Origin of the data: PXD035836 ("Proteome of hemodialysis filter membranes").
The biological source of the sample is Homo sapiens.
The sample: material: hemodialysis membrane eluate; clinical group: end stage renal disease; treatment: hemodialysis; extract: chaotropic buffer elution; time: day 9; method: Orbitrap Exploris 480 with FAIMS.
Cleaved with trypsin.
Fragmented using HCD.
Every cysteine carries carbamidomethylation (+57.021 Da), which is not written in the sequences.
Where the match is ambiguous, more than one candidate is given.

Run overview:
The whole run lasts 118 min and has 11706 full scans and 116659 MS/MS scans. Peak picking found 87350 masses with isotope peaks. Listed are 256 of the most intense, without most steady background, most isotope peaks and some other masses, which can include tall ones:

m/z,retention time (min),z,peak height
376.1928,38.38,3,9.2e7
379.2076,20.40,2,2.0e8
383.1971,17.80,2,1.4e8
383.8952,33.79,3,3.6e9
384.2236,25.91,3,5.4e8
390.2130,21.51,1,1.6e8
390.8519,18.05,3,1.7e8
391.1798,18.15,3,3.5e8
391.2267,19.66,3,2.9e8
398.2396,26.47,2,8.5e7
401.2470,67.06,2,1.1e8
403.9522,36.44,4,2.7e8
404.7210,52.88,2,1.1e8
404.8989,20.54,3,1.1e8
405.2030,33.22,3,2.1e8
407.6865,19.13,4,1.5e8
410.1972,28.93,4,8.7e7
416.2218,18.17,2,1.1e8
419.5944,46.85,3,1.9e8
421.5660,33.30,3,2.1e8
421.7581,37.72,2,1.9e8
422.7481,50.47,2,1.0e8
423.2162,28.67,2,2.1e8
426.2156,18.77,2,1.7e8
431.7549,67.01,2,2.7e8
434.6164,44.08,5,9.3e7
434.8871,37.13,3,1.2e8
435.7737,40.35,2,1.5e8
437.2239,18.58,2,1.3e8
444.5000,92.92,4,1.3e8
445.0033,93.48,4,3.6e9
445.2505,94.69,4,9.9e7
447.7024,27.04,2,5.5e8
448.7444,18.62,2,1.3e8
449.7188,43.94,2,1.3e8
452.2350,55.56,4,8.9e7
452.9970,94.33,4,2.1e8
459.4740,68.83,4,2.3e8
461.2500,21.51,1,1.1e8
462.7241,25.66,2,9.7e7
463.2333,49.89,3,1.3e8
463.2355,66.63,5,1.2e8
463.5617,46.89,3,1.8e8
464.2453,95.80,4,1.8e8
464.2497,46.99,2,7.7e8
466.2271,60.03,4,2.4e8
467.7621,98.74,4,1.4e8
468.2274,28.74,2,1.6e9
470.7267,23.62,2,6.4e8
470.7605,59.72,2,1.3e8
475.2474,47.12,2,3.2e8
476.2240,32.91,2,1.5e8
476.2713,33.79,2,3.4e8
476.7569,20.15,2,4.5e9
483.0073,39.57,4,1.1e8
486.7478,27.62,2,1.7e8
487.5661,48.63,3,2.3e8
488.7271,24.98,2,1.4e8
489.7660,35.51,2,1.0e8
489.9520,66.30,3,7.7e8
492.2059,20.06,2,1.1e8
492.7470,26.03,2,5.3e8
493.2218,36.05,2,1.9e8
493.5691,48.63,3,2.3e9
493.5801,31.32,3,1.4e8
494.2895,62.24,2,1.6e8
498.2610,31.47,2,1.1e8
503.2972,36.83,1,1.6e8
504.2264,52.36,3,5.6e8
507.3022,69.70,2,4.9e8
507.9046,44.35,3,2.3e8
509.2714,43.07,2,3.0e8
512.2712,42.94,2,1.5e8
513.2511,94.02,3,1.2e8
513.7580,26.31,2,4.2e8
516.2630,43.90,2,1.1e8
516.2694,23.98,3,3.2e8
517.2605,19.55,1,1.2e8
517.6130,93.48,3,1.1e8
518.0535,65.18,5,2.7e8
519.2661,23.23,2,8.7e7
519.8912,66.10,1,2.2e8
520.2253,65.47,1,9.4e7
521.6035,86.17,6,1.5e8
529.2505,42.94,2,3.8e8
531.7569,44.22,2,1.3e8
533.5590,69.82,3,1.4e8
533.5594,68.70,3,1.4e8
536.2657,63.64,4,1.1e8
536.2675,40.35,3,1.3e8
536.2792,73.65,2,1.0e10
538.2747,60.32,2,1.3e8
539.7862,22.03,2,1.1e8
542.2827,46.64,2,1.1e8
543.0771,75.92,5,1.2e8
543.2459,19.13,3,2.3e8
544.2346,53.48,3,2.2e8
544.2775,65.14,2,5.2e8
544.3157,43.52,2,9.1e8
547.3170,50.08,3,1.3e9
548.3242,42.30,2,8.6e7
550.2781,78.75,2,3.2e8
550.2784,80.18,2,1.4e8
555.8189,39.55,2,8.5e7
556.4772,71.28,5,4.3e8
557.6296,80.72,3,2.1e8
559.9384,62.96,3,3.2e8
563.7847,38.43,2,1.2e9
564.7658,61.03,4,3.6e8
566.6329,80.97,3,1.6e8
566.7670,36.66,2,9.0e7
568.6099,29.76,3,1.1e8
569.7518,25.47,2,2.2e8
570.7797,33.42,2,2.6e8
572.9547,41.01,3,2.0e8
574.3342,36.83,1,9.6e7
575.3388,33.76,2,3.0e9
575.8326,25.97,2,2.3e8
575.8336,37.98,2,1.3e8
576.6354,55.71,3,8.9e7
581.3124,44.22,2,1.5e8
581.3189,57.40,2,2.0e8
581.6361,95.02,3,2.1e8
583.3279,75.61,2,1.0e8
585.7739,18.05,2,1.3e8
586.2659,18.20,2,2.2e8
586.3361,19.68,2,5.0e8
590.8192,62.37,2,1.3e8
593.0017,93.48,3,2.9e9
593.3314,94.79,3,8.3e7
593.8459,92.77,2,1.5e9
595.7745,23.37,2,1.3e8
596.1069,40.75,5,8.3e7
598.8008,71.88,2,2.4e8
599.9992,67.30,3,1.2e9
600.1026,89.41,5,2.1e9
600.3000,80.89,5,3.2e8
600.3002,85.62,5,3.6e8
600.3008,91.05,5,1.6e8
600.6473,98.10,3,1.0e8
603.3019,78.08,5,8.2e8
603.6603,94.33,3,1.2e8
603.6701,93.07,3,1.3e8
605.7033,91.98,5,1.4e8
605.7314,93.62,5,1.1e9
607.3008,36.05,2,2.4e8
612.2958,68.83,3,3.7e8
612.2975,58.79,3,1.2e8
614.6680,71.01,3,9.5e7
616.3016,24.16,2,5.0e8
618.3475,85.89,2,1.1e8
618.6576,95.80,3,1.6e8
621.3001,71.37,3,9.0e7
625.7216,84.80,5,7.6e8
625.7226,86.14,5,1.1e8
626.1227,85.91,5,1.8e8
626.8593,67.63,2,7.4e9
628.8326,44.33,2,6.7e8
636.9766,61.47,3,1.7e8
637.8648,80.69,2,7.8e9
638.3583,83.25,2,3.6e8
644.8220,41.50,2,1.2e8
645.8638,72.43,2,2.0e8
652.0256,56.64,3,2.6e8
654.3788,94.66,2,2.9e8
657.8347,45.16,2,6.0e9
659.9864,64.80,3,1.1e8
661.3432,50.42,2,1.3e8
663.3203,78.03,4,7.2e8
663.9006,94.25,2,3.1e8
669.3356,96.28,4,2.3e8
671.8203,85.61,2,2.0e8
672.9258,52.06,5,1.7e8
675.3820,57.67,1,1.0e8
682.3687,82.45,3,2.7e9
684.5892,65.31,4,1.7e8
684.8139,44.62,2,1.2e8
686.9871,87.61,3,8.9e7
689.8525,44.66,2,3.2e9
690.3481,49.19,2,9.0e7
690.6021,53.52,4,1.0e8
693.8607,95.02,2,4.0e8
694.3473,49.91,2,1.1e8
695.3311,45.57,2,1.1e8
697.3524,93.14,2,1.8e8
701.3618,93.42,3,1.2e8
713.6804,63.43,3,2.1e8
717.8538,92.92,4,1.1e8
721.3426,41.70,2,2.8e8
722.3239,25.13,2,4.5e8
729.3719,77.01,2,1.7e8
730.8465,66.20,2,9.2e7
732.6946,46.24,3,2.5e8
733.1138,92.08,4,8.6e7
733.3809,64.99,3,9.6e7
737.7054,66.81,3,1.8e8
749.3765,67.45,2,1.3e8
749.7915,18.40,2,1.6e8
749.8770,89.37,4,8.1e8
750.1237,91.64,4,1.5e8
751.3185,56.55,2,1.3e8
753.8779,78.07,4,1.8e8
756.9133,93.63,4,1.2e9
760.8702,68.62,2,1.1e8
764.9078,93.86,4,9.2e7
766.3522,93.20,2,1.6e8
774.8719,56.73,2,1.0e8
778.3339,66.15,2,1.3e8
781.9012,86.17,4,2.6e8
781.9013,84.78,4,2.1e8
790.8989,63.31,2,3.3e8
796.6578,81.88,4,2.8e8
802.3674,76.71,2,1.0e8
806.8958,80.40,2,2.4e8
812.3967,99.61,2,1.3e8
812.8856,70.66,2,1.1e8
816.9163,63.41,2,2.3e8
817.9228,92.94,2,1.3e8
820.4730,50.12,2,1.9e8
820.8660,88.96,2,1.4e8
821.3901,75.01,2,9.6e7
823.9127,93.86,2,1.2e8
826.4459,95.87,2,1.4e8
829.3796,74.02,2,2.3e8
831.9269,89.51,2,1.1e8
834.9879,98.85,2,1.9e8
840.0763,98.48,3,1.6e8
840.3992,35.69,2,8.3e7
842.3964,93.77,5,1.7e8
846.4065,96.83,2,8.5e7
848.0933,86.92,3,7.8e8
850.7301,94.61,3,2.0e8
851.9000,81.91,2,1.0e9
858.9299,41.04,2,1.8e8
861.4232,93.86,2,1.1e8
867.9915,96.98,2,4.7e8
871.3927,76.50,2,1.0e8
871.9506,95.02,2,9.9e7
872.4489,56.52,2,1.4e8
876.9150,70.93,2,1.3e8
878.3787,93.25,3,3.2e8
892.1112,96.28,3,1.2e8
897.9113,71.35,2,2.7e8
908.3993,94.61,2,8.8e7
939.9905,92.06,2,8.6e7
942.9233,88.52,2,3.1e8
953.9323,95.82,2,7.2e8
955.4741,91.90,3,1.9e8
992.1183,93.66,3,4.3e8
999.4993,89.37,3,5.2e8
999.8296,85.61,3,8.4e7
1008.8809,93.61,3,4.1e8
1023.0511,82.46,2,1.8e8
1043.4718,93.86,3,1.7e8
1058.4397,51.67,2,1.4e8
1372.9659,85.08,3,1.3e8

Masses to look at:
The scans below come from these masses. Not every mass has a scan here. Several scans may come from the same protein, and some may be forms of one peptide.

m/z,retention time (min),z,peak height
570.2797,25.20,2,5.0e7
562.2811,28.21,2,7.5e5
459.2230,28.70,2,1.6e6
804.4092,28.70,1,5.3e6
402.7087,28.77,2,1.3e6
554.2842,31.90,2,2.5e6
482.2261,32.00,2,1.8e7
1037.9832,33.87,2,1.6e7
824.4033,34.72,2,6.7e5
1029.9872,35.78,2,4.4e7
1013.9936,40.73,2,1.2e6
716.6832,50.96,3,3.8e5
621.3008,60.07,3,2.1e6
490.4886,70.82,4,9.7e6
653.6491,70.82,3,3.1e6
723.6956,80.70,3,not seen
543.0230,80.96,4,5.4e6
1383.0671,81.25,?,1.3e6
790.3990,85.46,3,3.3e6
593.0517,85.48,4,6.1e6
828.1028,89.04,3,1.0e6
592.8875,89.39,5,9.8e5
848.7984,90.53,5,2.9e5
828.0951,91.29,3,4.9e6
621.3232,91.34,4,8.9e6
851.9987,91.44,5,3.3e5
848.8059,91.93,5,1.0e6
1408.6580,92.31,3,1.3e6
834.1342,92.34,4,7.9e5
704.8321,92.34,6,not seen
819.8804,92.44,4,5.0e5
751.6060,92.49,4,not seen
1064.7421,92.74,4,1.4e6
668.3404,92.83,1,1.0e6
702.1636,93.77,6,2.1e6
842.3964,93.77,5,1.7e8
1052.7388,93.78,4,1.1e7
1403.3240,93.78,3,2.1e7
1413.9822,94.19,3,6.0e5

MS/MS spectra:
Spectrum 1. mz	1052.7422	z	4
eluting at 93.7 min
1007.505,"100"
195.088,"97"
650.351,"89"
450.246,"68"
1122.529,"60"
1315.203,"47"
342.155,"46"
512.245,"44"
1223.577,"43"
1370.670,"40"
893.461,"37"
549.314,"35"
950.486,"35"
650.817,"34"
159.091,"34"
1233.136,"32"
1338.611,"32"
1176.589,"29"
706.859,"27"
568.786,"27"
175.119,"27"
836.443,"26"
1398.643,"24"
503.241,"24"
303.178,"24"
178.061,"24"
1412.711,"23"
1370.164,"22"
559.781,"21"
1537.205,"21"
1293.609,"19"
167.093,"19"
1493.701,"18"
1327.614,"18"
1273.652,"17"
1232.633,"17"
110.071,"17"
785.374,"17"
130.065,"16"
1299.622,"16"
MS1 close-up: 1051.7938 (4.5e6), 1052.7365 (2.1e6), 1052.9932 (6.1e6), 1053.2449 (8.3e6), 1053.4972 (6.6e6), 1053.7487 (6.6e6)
Peak identities:
175.119  y(1)
303.178  y(2)
450.246  y(3)
549.314  y(4)
836.443  y(6)
893.461  y(7)
950.486  y(8)
1007.505  y(9)
1122.529  y(10)
1223.577  y(11)
1338.611  y(12)
1398.643  y(24)++
195.088  b(2)
342.155  b(3)
785.374  b(7)
512.245  b(9)++
568.786  b(10)++
1299.622  b(11)
1412.711  b(12)
706.859  b(12)++
1232.633  b(21)++
1370.164  b(23)++
503.241  b(9)-H2O++
559.781  b(10)-H2O++
167.093  a(2)
110.071  immonium H
159.091  immonium W
1233.136  b(21)++ isotope
1370.670  b(23)++ isotope
Plausible peptides:
1. GHFLSGWHTIYLPDCRPLTVLCDMDTDGGGWTVFQR 99%

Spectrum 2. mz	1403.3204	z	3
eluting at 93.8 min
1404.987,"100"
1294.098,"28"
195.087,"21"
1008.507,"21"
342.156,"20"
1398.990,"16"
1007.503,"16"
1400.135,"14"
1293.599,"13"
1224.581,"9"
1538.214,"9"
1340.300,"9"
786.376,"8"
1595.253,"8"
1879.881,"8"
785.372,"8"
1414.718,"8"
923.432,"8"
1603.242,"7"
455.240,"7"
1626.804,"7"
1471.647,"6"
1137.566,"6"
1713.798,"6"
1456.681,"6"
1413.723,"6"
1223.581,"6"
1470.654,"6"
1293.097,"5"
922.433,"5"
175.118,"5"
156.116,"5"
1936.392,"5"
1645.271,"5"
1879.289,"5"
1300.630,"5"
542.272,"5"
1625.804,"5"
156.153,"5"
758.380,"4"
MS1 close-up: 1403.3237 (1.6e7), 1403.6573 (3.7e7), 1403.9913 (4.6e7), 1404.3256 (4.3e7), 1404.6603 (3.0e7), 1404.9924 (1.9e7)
The same neutral mass as scan 1, at another charge and at about the same time. Shared peaks include that scan's b(2), b(3), b(7), y(1), y(9) and y(11).
Peak identities:
175.118  y(1)
1007.503  y(9)
1223.581  y(11)
195.087  b(2)
342.156  b(3)
455.240  b(4)
542.272  b(5)
785.372  b(7)
922.433  b(8)
Plausible peptides:
1. GHFLSGWHTIYLPDCRPLTVLCDMDTDGGGWTVFQR 90%

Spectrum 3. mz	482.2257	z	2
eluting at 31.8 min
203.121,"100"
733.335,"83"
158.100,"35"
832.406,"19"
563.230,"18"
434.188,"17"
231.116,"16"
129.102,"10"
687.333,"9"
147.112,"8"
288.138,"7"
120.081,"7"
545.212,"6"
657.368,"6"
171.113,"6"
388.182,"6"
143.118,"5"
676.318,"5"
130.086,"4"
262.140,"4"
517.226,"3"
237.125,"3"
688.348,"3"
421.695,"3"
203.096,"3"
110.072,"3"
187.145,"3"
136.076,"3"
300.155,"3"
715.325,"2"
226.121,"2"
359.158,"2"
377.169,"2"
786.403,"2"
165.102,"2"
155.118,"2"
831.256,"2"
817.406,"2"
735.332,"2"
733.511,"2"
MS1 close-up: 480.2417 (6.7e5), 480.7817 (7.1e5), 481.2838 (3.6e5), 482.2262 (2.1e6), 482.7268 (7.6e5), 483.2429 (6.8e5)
Peak identities:
147.112  y(1)
262.140  y(2)
377.169  y(3)
434.188  y(4)
563.230  y(5)
676.318  y(6)
733.335  y(7)
832.406  y(8)
231.116  b(2)
288.138  b(3)
129.102  y(1)-H2O
130.086  y(1)-NH3
359.158  y(3)-H2O
715.325  y(7)-H2O
203.121  a(2)
143.118  int GL-CO
171.113  int GL
300.155  int GLE
Plausible peptides:
1. MVGLEGS(+27.99)DK 90%

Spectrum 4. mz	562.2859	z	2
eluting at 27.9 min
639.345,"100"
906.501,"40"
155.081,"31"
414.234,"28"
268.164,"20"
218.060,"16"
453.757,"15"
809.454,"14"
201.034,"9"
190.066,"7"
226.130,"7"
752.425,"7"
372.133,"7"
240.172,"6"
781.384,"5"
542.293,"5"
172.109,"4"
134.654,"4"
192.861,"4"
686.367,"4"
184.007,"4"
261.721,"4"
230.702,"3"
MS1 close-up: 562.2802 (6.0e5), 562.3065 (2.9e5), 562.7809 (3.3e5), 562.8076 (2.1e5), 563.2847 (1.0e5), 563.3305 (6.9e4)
Peak identities:
414.234  y(4)
542.293  y(6)
639.345  y(7)
752.425  y(8)
809.454  y(9)
906.501  y(10)
453.757  y(10)++
218.060  b(2)
372.133  b(4)
190.066  a(2)
155.081  int PG
268.164  int PGL
Plausible peptides:
1. GCPGLPGAP(+15.99)GPK 70%
2. anything else 30%

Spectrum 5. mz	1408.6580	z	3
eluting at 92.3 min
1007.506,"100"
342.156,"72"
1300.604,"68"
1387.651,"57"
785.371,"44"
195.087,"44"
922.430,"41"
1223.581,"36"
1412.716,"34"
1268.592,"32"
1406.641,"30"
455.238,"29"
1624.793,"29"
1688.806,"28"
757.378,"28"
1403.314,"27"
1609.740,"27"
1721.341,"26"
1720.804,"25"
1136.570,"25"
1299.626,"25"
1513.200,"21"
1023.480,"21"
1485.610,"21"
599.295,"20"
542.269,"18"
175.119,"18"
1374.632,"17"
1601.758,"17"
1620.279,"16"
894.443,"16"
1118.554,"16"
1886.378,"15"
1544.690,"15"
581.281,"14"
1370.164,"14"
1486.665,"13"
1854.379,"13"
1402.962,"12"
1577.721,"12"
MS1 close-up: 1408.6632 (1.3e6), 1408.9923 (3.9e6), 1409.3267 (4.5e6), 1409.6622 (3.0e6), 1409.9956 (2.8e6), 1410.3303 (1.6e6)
Against scan 1, the neutral mass is about 16.01 Da heavier. The peaks in common include scan 1's b(3), b(7), b(11), b(12), b(23)++, y(1), y(9) and y(11). Shifted by that mass, divided by the ion's charge: scan 1's y(24)++ to 1406.641.
Peak identities:
175.119  y(1)
1007.506  y(9)
1223.581  y(11)
1300.604  y(22)++
1406.641  y(24)++
1544.690  y(26)++
195.087  b(2)
342.156  b(3)
455.238  b(4)
542.269  b(5)
599.295  b(6)
785.371  b(7)
922.430  b(8)
1023.480  b(9)
1136.570  b(10)
1299.626  b(11)
1412.716  b(12)
1624.793  b(14)
1370.164  b(23)++
1268.592  y(22)-CH4SO++
1374.632  y(24)-CH4SO++
581.281  b(6)-H2O
1118.554  b(10)-H2O
757.378  a(7)
894.443  a(8)
1402.962  p-NH3+++
Plausible peptides:
1. GHFLSGWHTIYLPDCRPLTVLCDM(+15.99)DTDGGGWTVFQR 90%

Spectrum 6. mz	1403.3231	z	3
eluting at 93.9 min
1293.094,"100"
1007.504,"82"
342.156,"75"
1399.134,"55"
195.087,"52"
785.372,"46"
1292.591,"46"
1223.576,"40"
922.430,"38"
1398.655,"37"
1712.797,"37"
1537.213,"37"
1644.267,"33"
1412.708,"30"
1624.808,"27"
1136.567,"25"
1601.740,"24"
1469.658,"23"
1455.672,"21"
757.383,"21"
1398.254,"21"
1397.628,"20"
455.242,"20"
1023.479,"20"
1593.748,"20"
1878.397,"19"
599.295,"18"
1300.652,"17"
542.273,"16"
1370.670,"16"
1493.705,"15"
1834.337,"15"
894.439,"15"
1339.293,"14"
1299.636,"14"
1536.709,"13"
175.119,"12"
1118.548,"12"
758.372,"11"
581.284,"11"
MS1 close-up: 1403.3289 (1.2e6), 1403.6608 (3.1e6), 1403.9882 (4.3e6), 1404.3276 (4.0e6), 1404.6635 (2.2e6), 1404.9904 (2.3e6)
The same neutral mass as scan 1, at another charge and at about the same time. Recurring here: scan 1's b(2), b(3), b(7), b(11), b(12), y(1), y(9) and y(11).
Peak identities:
175.119  y(1)
1007.504  y(9)
1223.576  y(11)
1469.658  y(13)
1292.591  y(22)++
1536.709  y(26)++
195.087  b(2)
342.156  b(3)
455.242  b(4)
542.273  b(5)
599.295  b(6)
785.372  b(7)
922.430  b(8)
1023.479  b(9)
1136.567  b(10)
1299.636  b(11)
1412.708  b(12)
1624.808  b(14)
581.284  b(6)-H2O
1118.548  b(10)-H2O
757.383  a(7)
894.439  a(8)
1293.094  y(22)++ isotope
1537.213  y(26)++ isotope
Plausible peptides:
1. GHFLSGWHTIYLPDCRPLTVLCDMDTDGGGWTVFQR 90%

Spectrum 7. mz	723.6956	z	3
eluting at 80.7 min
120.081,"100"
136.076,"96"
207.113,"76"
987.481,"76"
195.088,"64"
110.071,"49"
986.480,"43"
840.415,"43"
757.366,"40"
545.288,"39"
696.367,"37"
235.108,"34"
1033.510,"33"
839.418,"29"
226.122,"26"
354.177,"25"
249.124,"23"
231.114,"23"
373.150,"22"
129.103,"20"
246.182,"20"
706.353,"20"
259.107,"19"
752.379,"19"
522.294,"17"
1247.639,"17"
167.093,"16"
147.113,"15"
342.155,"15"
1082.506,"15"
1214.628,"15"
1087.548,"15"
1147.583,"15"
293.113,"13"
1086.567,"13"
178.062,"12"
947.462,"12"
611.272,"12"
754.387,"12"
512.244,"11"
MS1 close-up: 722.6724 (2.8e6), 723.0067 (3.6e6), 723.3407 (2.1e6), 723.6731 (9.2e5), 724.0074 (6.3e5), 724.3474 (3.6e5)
Relative to scan 1, this peptide measures about 2038.87 Da lighter. The peaks in common include scan 1's b(2), b(3) and b(9)++.
Peak identities:
545.288  y(4)
757.366  y(6)
1033.510  y(8)
1247.639  y(10)
195.088  b(2)
342.155  b(3)
512.244  b(9)++
167.093  a(2)
110.071  immonium H
120.081  immonium F
136.076  immonium Y
Plausible peptides:
1. GHFLSGWHTIYLPDCRPL 90%

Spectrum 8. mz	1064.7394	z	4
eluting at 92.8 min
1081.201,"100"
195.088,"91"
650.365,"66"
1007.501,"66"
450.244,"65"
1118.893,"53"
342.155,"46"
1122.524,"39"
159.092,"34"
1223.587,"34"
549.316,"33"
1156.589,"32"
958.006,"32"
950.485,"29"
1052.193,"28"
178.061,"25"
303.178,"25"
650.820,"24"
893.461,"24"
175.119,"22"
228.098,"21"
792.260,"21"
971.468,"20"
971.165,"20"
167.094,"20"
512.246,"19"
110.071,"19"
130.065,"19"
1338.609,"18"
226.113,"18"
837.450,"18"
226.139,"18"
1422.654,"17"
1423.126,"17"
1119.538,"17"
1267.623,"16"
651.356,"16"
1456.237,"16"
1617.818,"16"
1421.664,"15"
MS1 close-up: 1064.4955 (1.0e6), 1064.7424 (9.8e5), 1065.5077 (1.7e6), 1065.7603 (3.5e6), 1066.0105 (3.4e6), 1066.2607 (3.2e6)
Peak identities:
175.119  y(1)
303.178  y(2)
450.244  y(3)
549.316  y(4)
650.365  y(5)
893.461  y(7)
950.485  y(8)
1007.501  y(9)
1122.524  y(10)
1223.587  y(11)
1338.609  y(12)
195.088  b(2)
342.155  b(3)
512.246  b(9)++
167.094  a(2)
110.071  immonium H
159.092  immonium W
Plausible peptides:
1. GHFLSGWHTIYLP(+15.99)DCRP(+15.99)LTVLCDM(+15.99)DTDGGGWTVFQR 10%
2. GHFLSGW(+15.99)HTIYLP(+15.99)DCRPLTVLCDM(+15.99)DTDGGGWTVFQR 5%
3. GHFLSGW(+15.99)HTIYLPDCRP(+15.99)LTVLCDM(+15.99)DTDGGGWTVFQR 5%
4. anything else 80%
Localization is not certain.

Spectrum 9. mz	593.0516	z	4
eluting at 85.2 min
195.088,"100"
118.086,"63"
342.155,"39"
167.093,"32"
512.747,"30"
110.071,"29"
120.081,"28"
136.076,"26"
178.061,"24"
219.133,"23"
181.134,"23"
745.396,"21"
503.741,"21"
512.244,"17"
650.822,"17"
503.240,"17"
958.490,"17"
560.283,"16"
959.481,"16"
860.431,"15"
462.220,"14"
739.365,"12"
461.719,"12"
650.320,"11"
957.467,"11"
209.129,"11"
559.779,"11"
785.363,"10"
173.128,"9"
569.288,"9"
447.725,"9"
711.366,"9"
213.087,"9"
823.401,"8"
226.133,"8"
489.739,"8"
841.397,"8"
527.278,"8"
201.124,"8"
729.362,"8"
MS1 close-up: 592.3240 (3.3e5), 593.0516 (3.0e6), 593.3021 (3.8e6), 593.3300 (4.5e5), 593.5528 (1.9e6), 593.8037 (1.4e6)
Relative to scan 7, the neutral mass is about 200.11 Da heavier. The peaks in common include scan 7's b(2), b(3) and b(9)++. Moved by the same mass: scan 7's y(4) to 745.396 (y(6) here), y(6) to 957.467 (y(8) here).
Peak identities:
118.086  y(1)
219.133  y(2)
745.396  y(6)
860.431  y(7)
957.467  y(8)
195.088  b(2)
342.155  b(3)
785.363  b(7)
461.719  b(8)++
512.244  b(9)++
650.320  b(11)++
201.124  y(2)-H2O
527.278  y(9)-NH3++
503.240  b(9)-H2O++
559.779  b(10)-H2O++
167.093  a(2)
213.087  int PD
110.071  immonium H
120.081  immonium F
136.076  immonium Y
462.220  b(8)++ isotope
503.741  b(9)-H2O++ isotope
650.822  b(11)++ isotope
Plausible peptides:
1. GHFLSGWHTIYLPDCRPLTV 99%

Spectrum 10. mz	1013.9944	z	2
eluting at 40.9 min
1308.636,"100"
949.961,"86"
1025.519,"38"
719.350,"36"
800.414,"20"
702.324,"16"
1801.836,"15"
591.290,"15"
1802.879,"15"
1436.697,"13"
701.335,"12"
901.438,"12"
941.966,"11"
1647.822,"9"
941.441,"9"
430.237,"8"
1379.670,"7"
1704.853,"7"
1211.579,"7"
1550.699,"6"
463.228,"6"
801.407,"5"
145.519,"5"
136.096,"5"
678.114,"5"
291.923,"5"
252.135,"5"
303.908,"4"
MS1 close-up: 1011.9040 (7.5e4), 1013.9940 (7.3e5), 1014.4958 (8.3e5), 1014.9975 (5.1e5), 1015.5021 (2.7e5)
Peak identities:
430.237  y(4)
800.414  y(7)
1025.519  y(9)
1211.579  y(11)
1308.636  y(12)
1379.670  y(13)
1436.697  y(14)
1801.836  y(18)
901.438  y(18)++
949.961  y(19)++
591.290  b(7)
719.350  b(9)
941.441  y(19)-NH3++
701.335  b(9)-H2O
702.324  b(9)-NH3
252.135  int GPP
463.228  int PPGPN
Plausible peptides:
1. AGPPGPNGAPGEPQPCLTGPR 99%

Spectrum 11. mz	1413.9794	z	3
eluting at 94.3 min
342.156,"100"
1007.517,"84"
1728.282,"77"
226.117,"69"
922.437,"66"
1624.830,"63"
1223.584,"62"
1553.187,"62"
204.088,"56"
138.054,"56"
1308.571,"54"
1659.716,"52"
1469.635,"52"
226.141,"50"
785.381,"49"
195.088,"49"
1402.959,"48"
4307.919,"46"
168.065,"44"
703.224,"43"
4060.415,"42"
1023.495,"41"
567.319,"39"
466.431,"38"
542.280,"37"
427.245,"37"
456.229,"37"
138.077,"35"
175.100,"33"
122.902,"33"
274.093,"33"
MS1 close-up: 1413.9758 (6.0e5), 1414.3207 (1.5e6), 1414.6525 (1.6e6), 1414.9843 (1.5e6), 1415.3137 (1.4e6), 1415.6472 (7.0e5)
Peak identities:
1007.517  y(9)
1223.584  y(11)
1308.571  y(22)++
1728.282  y(29)++
195.088  b(2)
342.156  b(3)
542.280  b(5)
785.381  b(7)
922.437  b(8)
1023.495  b(9)
Plausible peptides:
1. GHFLSGWHTIYLPDCRP(+15.99)LTVLCDM(+15.99)DTDGGGWTVFQR 30%
2. anything else 70%

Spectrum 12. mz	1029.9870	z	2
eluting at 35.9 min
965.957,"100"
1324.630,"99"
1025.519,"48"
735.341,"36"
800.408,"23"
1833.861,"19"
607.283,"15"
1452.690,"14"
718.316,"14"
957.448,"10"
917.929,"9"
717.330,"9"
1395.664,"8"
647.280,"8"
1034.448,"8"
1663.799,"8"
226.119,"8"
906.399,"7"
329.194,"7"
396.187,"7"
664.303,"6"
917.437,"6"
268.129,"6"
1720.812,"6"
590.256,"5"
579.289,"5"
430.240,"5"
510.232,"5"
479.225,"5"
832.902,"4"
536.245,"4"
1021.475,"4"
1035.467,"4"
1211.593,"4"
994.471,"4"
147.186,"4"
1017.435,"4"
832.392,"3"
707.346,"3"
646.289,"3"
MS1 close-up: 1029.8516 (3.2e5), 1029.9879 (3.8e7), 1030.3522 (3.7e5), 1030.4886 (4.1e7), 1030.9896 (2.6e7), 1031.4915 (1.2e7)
Relative to scan 10, this peptide measures about 31.99 Da heavier. The peaks in common include scan 10's y(4), y(7), y(9) and y(11). Shifted by that mass, divided by the ion's charge: scan 10's y(18) to 1833.861, y(18)++ to 917.437, y(19)++ to 965.957.
Peak identities:
329.194  y(3)
430.240  y(4)
800.408  y(7)
1025.519  y(9)
1211.593  y(11)
1324.630  y(12)
1395.664  y(13)
1452.690  y(14)
1663.799  y(16)
832.392  y(16)++
1720.812  y(17)
1833.861  y(18)
917.437  y(18)++
965.957  y(19)++
994.471  y(20)++
226.119  b(3)
396.187  b(5)
607.283  b(7)
664.303  b(8)
735.341  b(9)
1034.448  b(12)
957.448  y(19)-NH3++
590.256  b(7)-NH3
646.289  b(8)-H2O
647.280  b(8)-NH3
717.330  b(9)-H2O
718.316  b(9)-NH3
1017.435  b(12)-NH3
579.289  a(7)
707.346  a(9)
1021.475  p-NH3++
268.129  int GPP(+15.99)
479.225  int PP(+15.99)GPN
510.232  int P(+15.99)GPNGA
536.245  int PP(+15.99)GPNG
Plausible peptides:
1. AGPP(+15.99)GPNGAP(+15.99)GEPQPCLTGPR 90%

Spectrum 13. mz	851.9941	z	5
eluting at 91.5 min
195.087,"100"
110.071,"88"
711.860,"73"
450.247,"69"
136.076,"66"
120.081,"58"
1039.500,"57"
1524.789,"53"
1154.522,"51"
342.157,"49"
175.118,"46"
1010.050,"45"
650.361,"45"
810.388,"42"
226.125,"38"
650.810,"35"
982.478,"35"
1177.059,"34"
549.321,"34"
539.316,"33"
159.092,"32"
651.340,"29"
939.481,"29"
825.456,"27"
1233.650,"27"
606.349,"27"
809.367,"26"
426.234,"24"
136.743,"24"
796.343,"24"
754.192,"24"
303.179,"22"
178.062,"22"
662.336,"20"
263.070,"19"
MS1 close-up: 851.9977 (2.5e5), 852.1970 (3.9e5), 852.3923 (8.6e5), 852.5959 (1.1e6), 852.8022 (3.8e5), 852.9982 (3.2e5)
Peak identities:
175.118  y(1)
303.179  y(2)
450.247  y(3)
549.321  y(4)
650.361  y(5)
982.478  y(8)
1039.500  y(9)
1154.522  y(10)
195.087  b(2)
342.157  b(3)
263.070  int DM(+15.99)
110.071  immonium H
120.081  immonium F
136.076  immonium Y
159.092  immonium W
Plausible peptides:
1. GHFLSGWHTIYLPDCRPLTVLCDM(+15.99)DTDGGGW(+31.99)TVFQR 25%
2. GHFLSGW(+15.99)HTIYLPDCRPLTVLCDMDTDGGGW(+31.99)TVFQR 5%
3. anything else 70%
Localization is not certain.

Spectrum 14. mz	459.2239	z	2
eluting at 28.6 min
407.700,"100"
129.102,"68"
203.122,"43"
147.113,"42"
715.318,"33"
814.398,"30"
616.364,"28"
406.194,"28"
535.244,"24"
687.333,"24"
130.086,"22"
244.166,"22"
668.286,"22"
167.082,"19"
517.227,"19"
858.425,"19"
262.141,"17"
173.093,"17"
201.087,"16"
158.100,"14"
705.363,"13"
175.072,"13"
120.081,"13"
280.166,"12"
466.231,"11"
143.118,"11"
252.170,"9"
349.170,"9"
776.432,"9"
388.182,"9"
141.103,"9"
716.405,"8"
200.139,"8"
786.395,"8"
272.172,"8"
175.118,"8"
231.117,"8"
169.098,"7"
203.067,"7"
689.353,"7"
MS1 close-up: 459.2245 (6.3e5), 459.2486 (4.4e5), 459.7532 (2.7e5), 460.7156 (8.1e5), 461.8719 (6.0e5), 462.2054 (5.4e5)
Compared with scan 3, this peptide measures about 46.00 Da lighter. Recurring here: that scan's b(2), y(1) and y(2). Shifted by that mass: scan 3's y(5) to 517.227, y(7) to 687.333, y(8) to 786.395.
Peak identities:
147.113  y(1)
262.141  y(2)
349.170  y(3)
406.194  y(4)
517.227  y(5)
687.333  y(7)
786.395  y(8)
231.117  b(2)
129.102  y(1)-H2O
130.086  y(1)-NH3
388.182  y(4)-H2O
203.122  a(2)
Plausible peptides:
1. MVGLE(-18.01)GSDK 75%
2. anything else 25%

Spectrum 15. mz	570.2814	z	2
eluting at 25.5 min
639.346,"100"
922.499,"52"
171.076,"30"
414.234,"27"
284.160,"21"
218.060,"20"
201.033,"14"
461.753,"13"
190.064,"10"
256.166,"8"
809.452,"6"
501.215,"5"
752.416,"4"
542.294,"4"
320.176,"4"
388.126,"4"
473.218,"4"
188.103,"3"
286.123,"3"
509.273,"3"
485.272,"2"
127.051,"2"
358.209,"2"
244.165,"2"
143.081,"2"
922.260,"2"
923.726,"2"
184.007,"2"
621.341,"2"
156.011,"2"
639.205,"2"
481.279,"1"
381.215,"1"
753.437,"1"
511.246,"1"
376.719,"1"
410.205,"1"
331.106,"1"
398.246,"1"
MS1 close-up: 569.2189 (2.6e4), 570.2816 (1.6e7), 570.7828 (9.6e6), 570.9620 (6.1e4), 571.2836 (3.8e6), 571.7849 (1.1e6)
Peak identities:
244.165  y(2)
414.234  y(4)
485.272  y(5)
542.294  y(6)
639.346  y(7)
320.176  y(7)++
376.719  y(8)++
809.452  y(9)
922.499  y(10)
461.753  y(10)++
218.060  b(2)
331.106  b(3)
388.126  b(4)
501.215  b(5)
284.160  y(3)-NH3
190.064  a(2)
473.218  a(5)
143.081  int P(+15.99)G-CO
171.076  int P(+15.99)G
381.215  int P(+15.99)GLP
509.273  int P(+15.99)GLPGA
Plausible peptides:
1. GCP(+15.99)GLPGAP(+15.99)GPK 75%
2. anything else 25%

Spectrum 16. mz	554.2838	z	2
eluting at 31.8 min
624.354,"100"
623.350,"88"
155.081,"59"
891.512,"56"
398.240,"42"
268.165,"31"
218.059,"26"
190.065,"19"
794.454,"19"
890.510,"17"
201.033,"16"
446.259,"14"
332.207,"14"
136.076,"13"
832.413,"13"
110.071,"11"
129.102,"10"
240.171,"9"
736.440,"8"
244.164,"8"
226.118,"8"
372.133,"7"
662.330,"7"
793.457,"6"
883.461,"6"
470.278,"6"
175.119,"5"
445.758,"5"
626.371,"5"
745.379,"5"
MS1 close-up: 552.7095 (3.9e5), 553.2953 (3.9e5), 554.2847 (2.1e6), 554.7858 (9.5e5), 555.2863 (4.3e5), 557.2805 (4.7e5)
Peak identities:
244.164  y(2)
398.240  y(4)
623.350  y(7)
736.440  y(8)
793.457  y(9)
890.510  y(10)
445.758  y(10)++
218.059  b(2)
372.133  b(4)
129.102  y(1)-H2O
190.065  a(2)
226.118  int PGA
268.165  int PGL
Plausible peptides:
1. GCPGLPGAPGPK 99%

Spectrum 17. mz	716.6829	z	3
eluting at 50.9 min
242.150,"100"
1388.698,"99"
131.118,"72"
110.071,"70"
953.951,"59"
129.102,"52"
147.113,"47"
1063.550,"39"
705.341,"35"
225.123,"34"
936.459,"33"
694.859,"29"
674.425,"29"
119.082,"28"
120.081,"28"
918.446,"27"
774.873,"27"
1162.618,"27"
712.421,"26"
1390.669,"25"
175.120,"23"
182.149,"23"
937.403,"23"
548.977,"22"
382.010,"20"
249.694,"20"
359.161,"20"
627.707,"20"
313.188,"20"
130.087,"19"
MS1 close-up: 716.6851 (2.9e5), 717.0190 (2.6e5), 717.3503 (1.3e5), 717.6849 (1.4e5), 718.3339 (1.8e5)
Peak identities:
147.113  y(1)
705.341  y(7)
1063.550  y(10)
1162.618  y(11)
1388.698  y(13)
694.859  y(13)++
774.873  y(14)++
953.951  y(18)++
242.150  b(2)
313.188  b(3)
129.102  y(1)-H2O
130.087  y(1)-NH3
225.123  b(2)-NH3
Plausible peptides:
1. LQAADTCPEVKMVGLEGSDK 90%

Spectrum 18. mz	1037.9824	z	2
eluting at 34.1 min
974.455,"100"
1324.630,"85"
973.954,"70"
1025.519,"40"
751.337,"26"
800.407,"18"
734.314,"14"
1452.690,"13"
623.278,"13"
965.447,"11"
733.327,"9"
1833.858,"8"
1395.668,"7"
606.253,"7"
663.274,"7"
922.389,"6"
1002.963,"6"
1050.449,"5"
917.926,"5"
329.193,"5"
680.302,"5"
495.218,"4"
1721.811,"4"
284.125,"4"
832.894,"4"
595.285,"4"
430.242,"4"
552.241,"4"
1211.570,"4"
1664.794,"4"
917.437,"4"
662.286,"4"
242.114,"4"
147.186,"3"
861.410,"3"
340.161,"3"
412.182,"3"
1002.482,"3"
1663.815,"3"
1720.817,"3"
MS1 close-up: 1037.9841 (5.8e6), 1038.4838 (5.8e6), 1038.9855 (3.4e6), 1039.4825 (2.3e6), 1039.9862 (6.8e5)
Compared with scan 12, the neutral mass is about 15.99 Da heavier. Shared peaks include scan 12's y(7), y(9), y(12), y(13), y(14), y(17), y(18) and y(18)++. Moved by the same mass: scan 12's b(3) to 242.114, b(5) to 412.182, b(7) to 623.278, b(8) to 680.302, b(9) to 751.337.
Peak identities:
329.193  y(3)
430.242  y(4)
800.407  y(7)
1025.519  y(9)
1324.630  y(12)
1395.668  y(13)
1452.690  y(14)
1720.817  y(17)
1833.858  y(18)
917.437  y(18)++
973.954  y(19)++
242.114  b(3)
412.182  b(5)
623.278  b(7)
680.302  b(8)
751.337  b(9)
1050.449  b(12)
965.447  y(19)-NH3++
606.253  b(7)-NH3
662.286  b(8)-H2O
663.274  b(8)-NH3
733.327  b(9)-H2O
734.314  b(9)-NH3
595.285  a(7)
284.125  int GP(+15.99)P(+15.99)
340.161  int PNGA
495.218  int P(+15.99)P(+15.99)GPN
552.241  int P(+15.99)P(+15.99)GPNG
974.455  y(19)++ isotope
1721.811  y(17) isotope
Plausible peptides:
1. AGP(+15.99)P(+15.99)GPNGAP(+15.99)GEPQPCLTGPR 75%
2. anything else 25%

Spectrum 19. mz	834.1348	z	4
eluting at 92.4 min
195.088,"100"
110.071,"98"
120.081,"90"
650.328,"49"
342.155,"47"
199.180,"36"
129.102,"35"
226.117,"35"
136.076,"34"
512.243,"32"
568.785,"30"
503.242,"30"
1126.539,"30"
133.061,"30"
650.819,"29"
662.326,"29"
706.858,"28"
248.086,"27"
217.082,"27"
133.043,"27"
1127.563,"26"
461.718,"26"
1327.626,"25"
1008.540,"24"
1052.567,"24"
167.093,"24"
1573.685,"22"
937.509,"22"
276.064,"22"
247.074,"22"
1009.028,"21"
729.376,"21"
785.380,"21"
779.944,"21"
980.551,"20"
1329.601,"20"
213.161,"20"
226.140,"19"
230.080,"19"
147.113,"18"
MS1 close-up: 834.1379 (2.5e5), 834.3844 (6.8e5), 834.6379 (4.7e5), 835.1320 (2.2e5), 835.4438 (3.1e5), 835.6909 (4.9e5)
Against scan 2, this peptide measures about 874.43 Da lighter. The peaks in common include that scan's b(2), b(3) and b(7).
Peak identities:
133.061  y(2)
248.086  y(3)
195.088  b(2)
342.155  b(3)
785.380  b(7)
461.718  b(8)++
512.243  b(9)++
568.785  b(10)++
650.328  b(11)++
706.858  b(12)++
1126.539  b(19)++
230.080  y(3)-H2O
503.242  b(9)-H2O++
167.093  a(2)
213.161  int VL
217.082  int DT
247.074  int DM
276.064  int DC
110.071  immonium H
120.081  immonium F
133.043  immonium C(cam)
136.076  immonium Y
Plausible peptides:
1. GHFLSGWHTIYLPDCRPLTVLCDMDTDGG 90%

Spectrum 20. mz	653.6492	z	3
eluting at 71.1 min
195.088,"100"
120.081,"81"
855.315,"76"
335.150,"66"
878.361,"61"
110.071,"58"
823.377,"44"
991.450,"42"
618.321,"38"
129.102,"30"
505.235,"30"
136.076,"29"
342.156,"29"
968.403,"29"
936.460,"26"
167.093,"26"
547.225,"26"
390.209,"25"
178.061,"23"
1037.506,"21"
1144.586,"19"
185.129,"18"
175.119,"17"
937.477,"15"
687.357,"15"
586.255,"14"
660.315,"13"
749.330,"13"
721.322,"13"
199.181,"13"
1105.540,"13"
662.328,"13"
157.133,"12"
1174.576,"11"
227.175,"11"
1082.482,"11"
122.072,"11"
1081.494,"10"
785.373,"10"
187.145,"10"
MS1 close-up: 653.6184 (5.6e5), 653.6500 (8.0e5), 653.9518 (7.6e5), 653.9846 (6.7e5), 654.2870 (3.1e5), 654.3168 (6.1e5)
Against scan 7, the neutral mass is about 210.14 Da lighter. The peaks in common include that scan's b(2) and b(3). Moved by the same mass: that scan's y(4) to 335.150 (y(2) here), y(6) to 547.225 (y(4) here), y(8) to 823.377 (y(6) here), y(10) to 1037.506 (y(8) here).
Peak identities:
175.119  y(1)
335.150  y(2)
547.225  y(4)
660.315  y(5)
823.377  y(6)
936.460  y(7)
1037.506  y(8)
1174.576  y(9)
195.088  b(2)
342.156  b(3)
785.373  b(7)
167.093  a(2)
110.071  immonium H
120.081  immonium F
136.076  immonium Y
Plausible peptides:
1. GHFLSGWHTIYLPDCR 99%

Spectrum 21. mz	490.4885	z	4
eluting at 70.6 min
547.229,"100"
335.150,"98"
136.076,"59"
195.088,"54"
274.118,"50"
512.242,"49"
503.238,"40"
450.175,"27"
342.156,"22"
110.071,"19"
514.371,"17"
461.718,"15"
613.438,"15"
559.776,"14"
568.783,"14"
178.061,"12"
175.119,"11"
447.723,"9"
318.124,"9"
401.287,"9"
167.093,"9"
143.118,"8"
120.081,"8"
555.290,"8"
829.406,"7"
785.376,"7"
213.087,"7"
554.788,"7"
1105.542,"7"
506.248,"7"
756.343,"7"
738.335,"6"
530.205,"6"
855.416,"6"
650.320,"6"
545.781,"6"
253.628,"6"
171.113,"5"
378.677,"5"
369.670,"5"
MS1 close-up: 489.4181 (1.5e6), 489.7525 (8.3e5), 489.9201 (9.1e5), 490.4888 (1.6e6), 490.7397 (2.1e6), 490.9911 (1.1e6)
The same neutral mass as scan 20, in a different charge state. Shared peaks include scan 20's b(2), b(3), b(7), y(1), y(2) and y(4).
Peak identities:
175.119  y(1)
335.150  y(2)
450.175  y(3)
547.229  y(4)
274.118  y(4)++
195.088  b(2)
342.156  b(3)
785.376  b(7)
461.718  b(8)++
512.242  b(9)++
568.783  b(10)++
650.320  b(11)++
318.124  y(2)-NH3
530.205  y(4)-NH3
503.238  b(9)-H2O++
559.776  b(10)-H2O++
167.093  a(2)
213.087  int PD
110.071  immonium H
120.081  immonium F
136.076  immonium Y
Plausible peptides:
1. GHFLSGWHTIYLPDCR 99%

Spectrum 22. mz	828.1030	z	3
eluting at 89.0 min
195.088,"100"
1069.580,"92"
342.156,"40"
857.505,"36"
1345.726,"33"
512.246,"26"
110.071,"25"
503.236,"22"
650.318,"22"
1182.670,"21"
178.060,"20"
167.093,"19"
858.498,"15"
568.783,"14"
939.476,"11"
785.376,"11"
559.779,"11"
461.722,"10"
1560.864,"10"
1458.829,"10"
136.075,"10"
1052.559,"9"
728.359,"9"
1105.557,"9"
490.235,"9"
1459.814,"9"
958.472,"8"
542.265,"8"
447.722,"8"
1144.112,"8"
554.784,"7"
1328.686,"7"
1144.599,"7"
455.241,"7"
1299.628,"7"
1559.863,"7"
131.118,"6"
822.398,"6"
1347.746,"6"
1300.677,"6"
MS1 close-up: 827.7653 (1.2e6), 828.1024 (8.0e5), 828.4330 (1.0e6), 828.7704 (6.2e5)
Relative to scan 9, the neutral mass is about 113.11 Da heavier. The peaks in common include scan 9's b(2), b(3), b(7), b(8)++, b(9)++ and b(11)++. Moved by the same mass: that scan's y(6) to 858.498 (y(7) here).
Peak identities:
858.498  y(7)
1459.814  y(12)
1560.864  y(13)
1144.599  y(19)++
195.088  b(2)
342.156  b(3)
455.241  b(4)
542.265  b(5)
785.376  b(7)
461.722  b(8)++
512.246  b(9)++
568.783  b(10)++
1299.628  b(11)
650.318  b(11)++
1052.559  y(9)-H2O
1328.686  y(11)-H2O
503.236  b(9)-H2O++
559.779  b(10)-H2O++
167.093  a(2)
110.071  immonium H
136.075  immonium Y
Plausible peptides:
1. GHFLSGWHTIYLPDCRPLTVL 90%

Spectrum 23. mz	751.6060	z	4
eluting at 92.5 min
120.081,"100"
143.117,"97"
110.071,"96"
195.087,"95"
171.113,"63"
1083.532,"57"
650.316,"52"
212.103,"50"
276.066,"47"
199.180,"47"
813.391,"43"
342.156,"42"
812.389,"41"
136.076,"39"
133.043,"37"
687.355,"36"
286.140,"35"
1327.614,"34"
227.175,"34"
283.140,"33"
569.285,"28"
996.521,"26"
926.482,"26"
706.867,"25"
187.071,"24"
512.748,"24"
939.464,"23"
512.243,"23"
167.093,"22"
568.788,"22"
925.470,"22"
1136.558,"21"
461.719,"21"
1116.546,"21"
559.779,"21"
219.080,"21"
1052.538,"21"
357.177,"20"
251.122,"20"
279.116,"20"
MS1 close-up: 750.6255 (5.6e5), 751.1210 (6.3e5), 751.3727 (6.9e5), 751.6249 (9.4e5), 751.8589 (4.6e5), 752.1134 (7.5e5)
Relative to scan 19, this peptide measures about 330.12 Da lighter. Shared peaks include scan 19's b(2), b(3), b(8)++, b(9)++, b(10)++ and b(11)++.
Peak identities:
195.087  b(2)
342.156  b(3)
461.719  b(8)++
512.243  b(9)++
1136.558  b(10)
568.788  b(10)++
650.316  b(11)++
559.779  b(10)-H2O++
167.093  a(2)
110.071  immonium H
120.081  immonium F
133.043  immonium C(cam)
136.076  immonium Y
512.748  b(9)++ isotope
569.285  b(10)++ isotope
Plausible peptides:
1. GHFLSGWHTIYLPDCRPLTVLCDMD 90%

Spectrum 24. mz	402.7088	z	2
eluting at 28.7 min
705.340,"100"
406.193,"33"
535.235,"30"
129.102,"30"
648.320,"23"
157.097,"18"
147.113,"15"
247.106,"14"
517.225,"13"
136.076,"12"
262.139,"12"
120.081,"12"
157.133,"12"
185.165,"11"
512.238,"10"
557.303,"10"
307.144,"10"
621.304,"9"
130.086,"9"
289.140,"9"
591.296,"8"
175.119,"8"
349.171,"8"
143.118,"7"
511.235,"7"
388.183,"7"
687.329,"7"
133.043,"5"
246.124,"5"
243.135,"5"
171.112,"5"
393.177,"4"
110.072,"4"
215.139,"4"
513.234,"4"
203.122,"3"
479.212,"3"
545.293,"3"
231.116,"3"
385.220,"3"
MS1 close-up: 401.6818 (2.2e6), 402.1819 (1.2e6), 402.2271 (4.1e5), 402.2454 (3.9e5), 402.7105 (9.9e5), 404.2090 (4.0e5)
Peak identities:
147.113  y(1)
262.139  y(2)
349.171  y(3)
406.193  y(4)
535.235  y(5)
648.320  y(6)
705.340  y(7)
157.097  b(2)
130.086  y(1)-NH3
388.183  y(4)-H2O
517.225  y(5)-H2O
687.329  y(7)-H2O
129.102  a(2)
143.118  int GL-CO
171.112  int GL
215.139  int LE-CO
243.135  int LE
Plausible peptides:
1. VGLEGSDK 99%

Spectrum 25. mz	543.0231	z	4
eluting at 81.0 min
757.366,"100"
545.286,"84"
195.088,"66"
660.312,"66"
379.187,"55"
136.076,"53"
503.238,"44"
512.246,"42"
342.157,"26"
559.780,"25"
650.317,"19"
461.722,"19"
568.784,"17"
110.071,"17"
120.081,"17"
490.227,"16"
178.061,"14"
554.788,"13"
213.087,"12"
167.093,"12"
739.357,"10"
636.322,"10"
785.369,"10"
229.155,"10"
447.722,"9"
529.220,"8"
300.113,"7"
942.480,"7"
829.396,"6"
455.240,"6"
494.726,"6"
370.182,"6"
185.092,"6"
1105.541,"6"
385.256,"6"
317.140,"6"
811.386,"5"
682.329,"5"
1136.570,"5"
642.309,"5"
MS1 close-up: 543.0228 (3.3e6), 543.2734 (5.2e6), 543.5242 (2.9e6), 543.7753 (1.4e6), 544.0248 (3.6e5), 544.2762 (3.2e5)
Same neutral mass as scan 7, at another charge and at about the same time. Shared peaks include scan 7's b(2), b(3), b(9)++, y(4) and y(6).
Peak identities:
229.155  y(2)
385.256  y(3)
545.286  y(4)
660.312  y(5)
757.366  y(6)
379.187  y(6)++
195.088  b(2)
342.157  b(3)
455.240  b(4)
785.369  b(7)
461.722  b(8)++
512.246  b(9)++
1136.570  b(10)
568.784  b(10)++
650.317  b(11)++
642.309  y(5)-H2O
739.357  y(6)-H2O
370.182  y(6)-H2O++
503.238  b(9)-H2O++
559.780  b(10)-H2O++
167.093  a(2)
185.092  int PD-CO
213.087  int PD
317.140  int CR
529.220  int PDCR
110.071  immonium H
120.081  immonium F
136.076  immonium Y
Plausible peptides:
1. GHFLSGWHTIYLPDCRPL 99%

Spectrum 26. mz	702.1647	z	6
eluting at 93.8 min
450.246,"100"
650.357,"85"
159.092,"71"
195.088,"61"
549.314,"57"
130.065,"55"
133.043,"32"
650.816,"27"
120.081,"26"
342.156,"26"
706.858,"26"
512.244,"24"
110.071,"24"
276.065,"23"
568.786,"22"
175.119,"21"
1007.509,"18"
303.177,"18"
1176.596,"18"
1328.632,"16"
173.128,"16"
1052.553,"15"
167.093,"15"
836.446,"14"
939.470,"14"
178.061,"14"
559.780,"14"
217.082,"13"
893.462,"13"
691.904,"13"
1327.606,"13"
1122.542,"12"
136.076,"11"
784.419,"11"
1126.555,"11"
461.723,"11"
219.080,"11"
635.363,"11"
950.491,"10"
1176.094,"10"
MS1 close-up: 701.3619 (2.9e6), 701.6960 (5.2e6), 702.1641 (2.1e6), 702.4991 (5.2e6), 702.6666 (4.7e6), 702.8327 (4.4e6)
Same neutral mass as scan 6, in a different charge state and at about the same time. The peaks in common include scan 6's b(2), b(3), y(1) and y(9).
Peak identities:
175.119  y(1)
303.177  y(2)
450.246  y(3)
549.314  y(4)
650.357  y(5)
836.446  y(6)
893.462  y(7)
950.491  y(8)
1007.509  y(9)
1122.542  y(10)
195.088  b(2)
342.156  b(3)
461.723  b(8)++
512.244  b(9)++
568.786  b(10)++
706.858  b(12)++
1126.555  b(19)++
1176.094  b(20)++
559.780  b(10)-H2O++
167.093  a(2)
217.082  int DT
276.065  int DC
110.071  immonium H
120.081  immonium F
133.043  immonium C(cam)
136.076  immonium Y
159.092  immonium W
1176.596  b(20)++ isotope
Plausible peptides:
1. GHFLSGWHTIYLPDCRPLTVLCDMDTDGGGWTVFQR 99%

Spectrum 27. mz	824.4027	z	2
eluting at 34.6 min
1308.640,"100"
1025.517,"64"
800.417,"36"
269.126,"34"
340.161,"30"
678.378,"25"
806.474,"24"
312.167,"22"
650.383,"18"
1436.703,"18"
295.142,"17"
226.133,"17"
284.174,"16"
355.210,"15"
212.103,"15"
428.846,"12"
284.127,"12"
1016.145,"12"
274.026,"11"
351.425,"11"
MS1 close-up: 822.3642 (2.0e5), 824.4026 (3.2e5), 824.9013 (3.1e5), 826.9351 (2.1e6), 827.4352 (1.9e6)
Against scan 10, this peptide measures about 379.18 Da lighter. Shared peaks include scan 10's y(7), y(9), y(12) and y(14). Moved by the same mass: that scan's b(7) to 212.103 (b(2) here), b(9) to 340.161 (b(4) here).
Peak identities:
800.417  y(7)
1025.517  y(9)
1308.640  y(12)
1436.703  y(14)
212.103  b(2)
269.126  b(3)
340.161  b(4)
312.167  y(3)-NH3
284.127  int PGE
Plausible peptides:
1. PNGAPGEPQPCLTGPR 90%

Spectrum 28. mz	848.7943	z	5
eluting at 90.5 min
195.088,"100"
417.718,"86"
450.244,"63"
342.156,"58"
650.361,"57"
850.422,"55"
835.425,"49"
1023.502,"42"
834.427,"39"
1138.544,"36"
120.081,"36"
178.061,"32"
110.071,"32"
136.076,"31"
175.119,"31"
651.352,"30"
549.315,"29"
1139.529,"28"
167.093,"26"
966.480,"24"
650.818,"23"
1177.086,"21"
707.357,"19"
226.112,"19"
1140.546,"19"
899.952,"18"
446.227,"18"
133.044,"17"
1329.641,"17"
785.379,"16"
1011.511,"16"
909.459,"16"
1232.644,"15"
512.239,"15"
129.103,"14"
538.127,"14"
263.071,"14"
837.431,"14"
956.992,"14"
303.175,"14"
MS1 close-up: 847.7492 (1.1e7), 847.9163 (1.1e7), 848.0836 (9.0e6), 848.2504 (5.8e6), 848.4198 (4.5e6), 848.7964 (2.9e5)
Peak identities:
175.119  y(1)
303.175  y(2)
450.244  y(3)
549.315  y(4)
650.361  y(5)
909.459  y(7)
966.480  y(8)
1023.502  y(9)
1138.544  y(10)
195.088  b(2)
342.156  b(3)
785.379  b(7)
512.239  b(9)++
1232.644  b(21)++
834.427  y(6)-H2O
417.718  y(6)-H2O++
446.227  y(7)-H2O++
167.093  a(2)
263.071  int DM(+15.99)
538.127  int CDM(+15.99)D
110.071  immonium H
120.081  immonium F
133.044  immonium C(cam)
136.076  immonium Y
Plausible peptides:
1. GHFLSGWHTIYLPDCRPLTVLCDM(+15.99)DTDGGGW(+15.99)TVFQR 35%
2. anything else 65%

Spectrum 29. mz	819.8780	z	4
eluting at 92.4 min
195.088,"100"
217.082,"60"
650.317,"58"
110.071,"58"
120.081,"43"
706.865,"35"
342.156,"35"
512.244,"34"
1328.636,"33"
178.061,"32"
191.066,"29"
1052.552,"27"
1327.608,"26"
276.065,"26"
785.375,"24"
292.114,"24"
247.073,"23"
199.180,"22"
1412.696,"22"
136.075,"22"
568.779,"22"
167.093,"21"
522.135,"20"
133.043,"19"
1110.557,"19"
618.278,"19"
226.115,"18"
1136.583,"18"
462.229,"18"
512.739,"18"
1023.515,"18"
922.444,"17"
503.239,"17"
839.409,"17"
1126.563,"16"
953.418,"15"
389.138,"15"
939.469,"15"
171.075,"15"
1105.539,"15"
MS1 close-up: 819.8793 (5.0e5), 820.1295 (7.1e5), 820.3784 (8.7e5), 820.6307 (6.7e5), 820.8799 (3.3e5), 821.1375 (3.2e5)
Relative to scan 19, this peptide measures about 57.03 Da lighter. The peaks in common include that scan's b(2), b(3), b(7), b(9)++, b(10)++, b(11)++, b(12)++ and b(19)++.
Peak identities:
191.066  y(2)
292.114  y(3)
195.088  b(2)
342.156  b(3)
785.375  b(7)
922.444  b(8)
512.244  b(9)++
568.779  b(10)++
650.317  b(11)++
1412.696  b(12)
706.865  b(12)++
1126.563  b(19)++
503.239  b(9)-H2O++
167.093  a(2)
217.082  int DT
247.073  int DM
276.065  int DC
522.135  int CDMD
110.071  immonium H
120.081  immonium F
133.043  immonium C(cam)
136.075  immonium Y
Plausible peptides:
1. GHFLSGWHTIYLPDCRPLTVLCDMDTDG 90%

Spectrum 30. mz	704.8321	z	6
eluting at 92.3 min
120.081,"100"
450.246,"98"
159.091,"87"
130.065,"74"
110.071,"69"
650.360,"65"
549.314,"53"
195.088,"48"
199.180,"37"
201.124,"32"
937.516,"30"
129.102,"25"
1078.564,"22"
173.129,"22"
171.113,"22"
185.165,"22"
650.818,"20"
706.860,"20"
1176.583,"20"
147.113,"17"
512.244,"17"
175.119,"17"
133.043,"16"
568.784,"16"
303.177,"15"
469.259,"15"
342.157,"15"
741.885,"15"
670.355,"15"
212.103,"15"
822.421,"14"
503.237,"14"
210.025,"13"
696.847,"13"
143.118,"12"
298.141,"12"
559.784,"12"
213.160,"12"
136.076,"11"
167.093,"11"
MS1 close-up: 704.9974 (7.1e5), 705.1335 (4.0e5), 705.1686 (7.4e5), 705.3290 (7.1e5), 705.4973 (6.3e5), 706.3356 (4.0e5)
Same neutral mass as scan 5, in a different charge state and at about the same time. Shared peaks include that scan's b(2), b(3) and y(1).
Peak identities:
175.119  y(1)
303.177  y(2)
450.246  y(3)
549.314  y(4)
650.360  y(5)
195.088  b(2)
342.157  b(3)
512.244  b(9)++
568.784  b(10)++
706.860  b(12)++
503.237  b(9)-H2O++
559.784  b(10)-H2O++
167.093  a(2)
173.129  int LS-CO
185.165  int VL-CO
201.124  int LS
213.160  int VL
110.071  immonium H
120.081  immonium F
133.043  immonium C(cam)
136.076  immonium Y
159.091  immonium W
Plausible peptides:
1. GHFLSGWHTIYLPDCRPLTVLCDM(+15.99)DTDGGGWTVFQR 90%

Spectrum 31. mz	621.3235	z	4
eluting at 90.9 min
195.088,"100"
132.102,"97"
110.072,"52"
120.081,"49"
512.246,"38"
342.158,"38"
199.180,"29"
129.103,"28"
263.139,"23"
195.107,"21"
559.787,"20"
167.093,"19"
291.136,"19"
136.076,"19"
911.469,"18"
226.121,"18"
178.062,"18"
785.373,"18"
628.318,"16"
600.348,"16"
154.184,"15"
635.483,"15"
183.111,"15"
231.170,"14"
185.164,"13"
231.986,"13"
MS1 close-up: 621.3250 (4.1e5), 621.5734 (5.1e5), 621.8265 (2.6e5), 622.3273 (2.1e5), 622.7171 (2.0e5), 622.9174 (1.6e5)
Same neutral mass as scan 22, in a different charge state, but 2 min later. Shared peaks include scan 22's b(2), b(3), b(7) and b(9)++.
Peak identities:
132.102  y(1)
231.170  y(2)
195.088  b(2)
342.158  b(3)
785.373  b(7)
512.246  b(9)++
559.787  b(10)-H2O++
167.093  a(2)
110.072  immonium H
120.081  immonium F
136.076  immonium Y
Plausible peptides:
1. GHFLSGWHTIYLPDCRPLTVL 90%

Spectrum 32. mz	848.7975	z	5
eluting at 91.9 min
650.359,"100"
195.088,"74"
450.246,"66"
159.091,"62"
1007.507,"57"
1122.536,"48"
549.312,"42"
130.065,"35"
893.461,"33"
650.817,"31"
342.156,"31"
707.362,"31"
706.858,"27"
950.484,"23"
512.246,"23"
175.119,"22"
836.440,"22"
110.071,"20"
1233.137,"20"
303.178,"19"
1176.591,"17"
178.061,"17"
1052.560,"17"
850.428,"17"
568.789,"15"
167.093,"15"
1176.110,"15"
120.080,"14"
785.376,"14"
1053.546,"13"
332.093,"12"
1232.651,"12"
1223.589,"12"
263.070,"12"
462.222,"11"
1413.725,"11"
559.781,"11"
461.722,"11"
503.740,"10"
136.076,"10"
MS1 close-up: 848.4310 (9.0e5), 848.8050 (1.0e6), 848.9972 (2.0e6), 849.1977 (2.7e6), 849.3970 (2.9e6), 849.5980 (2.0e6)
Peak identities: none
Plausible peptides: no peptide assigned

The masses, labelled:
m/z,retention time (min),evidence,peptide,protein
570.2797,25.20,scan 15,GCP(+15.99)GLPGAP(+15.99)GPK (uncertain),"FCN2 (or a close relative), if the peptide is right"
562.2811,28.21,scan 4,GCPGLPGAP(+15.99)GPK (uncertain),"FCN2 (or a close relative), if the peptide is right"
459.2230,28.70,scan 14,MVGLE(-18.01)GSDK (uncertain),"FCN2, if the peptide is right"
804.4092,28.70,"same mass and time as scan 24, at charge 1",VGLEGSDK,FCN2 (or a close relative)
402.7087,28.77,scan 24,VGLEGSDK,FCN2 (or a close relative)
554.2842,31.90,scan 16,GCPGLPGAPGPK,FCN2 (or a close relative)
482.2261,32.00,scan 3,MVGLEGS(+27.99)DK,FCN2
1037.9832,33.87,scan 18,AGP(+15.99)P(+15.99)GPNGAP(+15.99)GEPQPCLTGPR (uncertain),"FCN2, if the peptide is right"
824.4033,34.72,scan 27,PNGAPGEPQPCLTGPR,FCN2
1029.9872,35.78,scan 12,AGPP(+15.99)GPNGAP(+15.99)GEPQPCLTGPR,FCN2
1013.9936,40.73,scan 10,AGPPGPNGAPGEPQPCLTGPR,FCN2
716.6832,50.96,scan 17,LQAADTCPEVKMVGLEGSDK,FCN2
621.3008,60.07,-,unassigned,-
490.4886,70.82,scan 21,GHFLSGWHTIYLPDCR,FCN2
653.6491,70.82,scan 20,GHFLSGWHTIYLPDCR,FCN2
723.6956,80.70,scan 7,GHFLSGWHTIYLPDCRPL,FCN2
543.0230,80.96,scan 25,GHFLSGWHTIYLPDCRPL,FCN2
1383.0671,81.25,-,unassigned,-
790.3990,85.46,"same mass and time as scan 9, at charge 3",GHFLSGWHTIYLPDCRPLTV,FCN2
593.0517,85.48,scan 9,GHFLSGWHTIYLPDCRPLTV,FCN2
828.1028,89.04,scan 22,GHFLSGWHTIYLPDCRPLTVL,FCN2
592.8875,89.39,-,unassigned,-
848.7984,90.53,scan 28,GHFLSGWHTIYLPDCRPLTVLCDM(+15.99)DTDGGGW(+15.99)TVFQR (only a guess),"FCN2, if the peptide is right"
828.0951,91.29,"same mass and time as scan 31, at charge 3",GHFLSGWHTIYLPDCRPLTVL,FCN2
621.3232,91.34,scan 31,GHFLSGWHTIYLPDCRPLTVL,FCN2
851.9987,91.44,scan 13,GHFLSGWHTIYLPDCRPLTVLCDM(+15.99)DTDGGGW(+31.99)TVFQR (only a guess),"FCN2, if the peptide is right"
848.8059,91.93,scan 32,unassigned,-
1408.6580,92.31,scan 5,GHFLSGWHTIYLPDCRPLTVLCDM(+15.99)DTDGGGWTVFQR,FCN2
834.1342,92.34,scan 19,GHFLSGWHTIYLPDCRPLTVLCDMDTDGG,FCN2
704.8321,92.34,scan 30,GHFLSGWHTIYLPDCRPLTVLCDM(+15.99)DTDGGGWTVFQR,FCN2
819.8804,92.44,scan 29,GHFLSGWHTIYLPDCRPLTVLCDMDTDG,FCN2
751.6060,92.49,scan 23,GHFLSGWHTIYLPDCRPLTVLCDMD,FCN2
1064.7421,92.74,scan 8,GHFLSGWHTIYLP(+15.99)DCRP(+15.99)LTVLCDM(+15.99)DTDGGGWTVFQR (only a guess),"FCN2, if the peptide is right"
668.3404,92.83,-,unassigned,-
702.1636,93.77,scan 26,GHFLSGWHTIYLPDCRPLTVLCDMDTDGGGWTVFQR,FCN2
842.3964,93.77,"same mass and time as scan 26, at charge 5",GHFLSGWHTIYLPDCRPLTVLCDMDTDGGGWTVFQR,FCN2
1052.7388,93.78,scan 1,GHFLSGWHTIYLPDCRPLTVLCDMDTDGGGWTVFQR,FCN2
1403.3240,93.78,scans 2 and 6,GHFLSGWHTIYLPDCRPLTVLCDMDTDGGGWTVFQR,FCN2
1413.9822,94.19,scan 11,GHFLSGWHTIYLPDCRP(+15.99)LTVLCDM(+15.99)DTDGGGWTVFQR (only a guess),"FCN2, if the peptide is right"

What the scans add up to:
- Scans 1, 2, 3, 5, 6, 7, 9, 10, 12, 16, 17, 19, 20, 21, 22, 23, 24, 25, 26, 27, 29, 30 and 31: 14 peptides of Ficolin-2 (FCN2, Q15485). These scans cover residues 26-45, 51-62, 83-103 and 112-147 of its 313 residues. 2 of the peptides could also come from a close relative. Scans 4, 8, 11, 13, 14, 15, 18 and 28 may belong here too.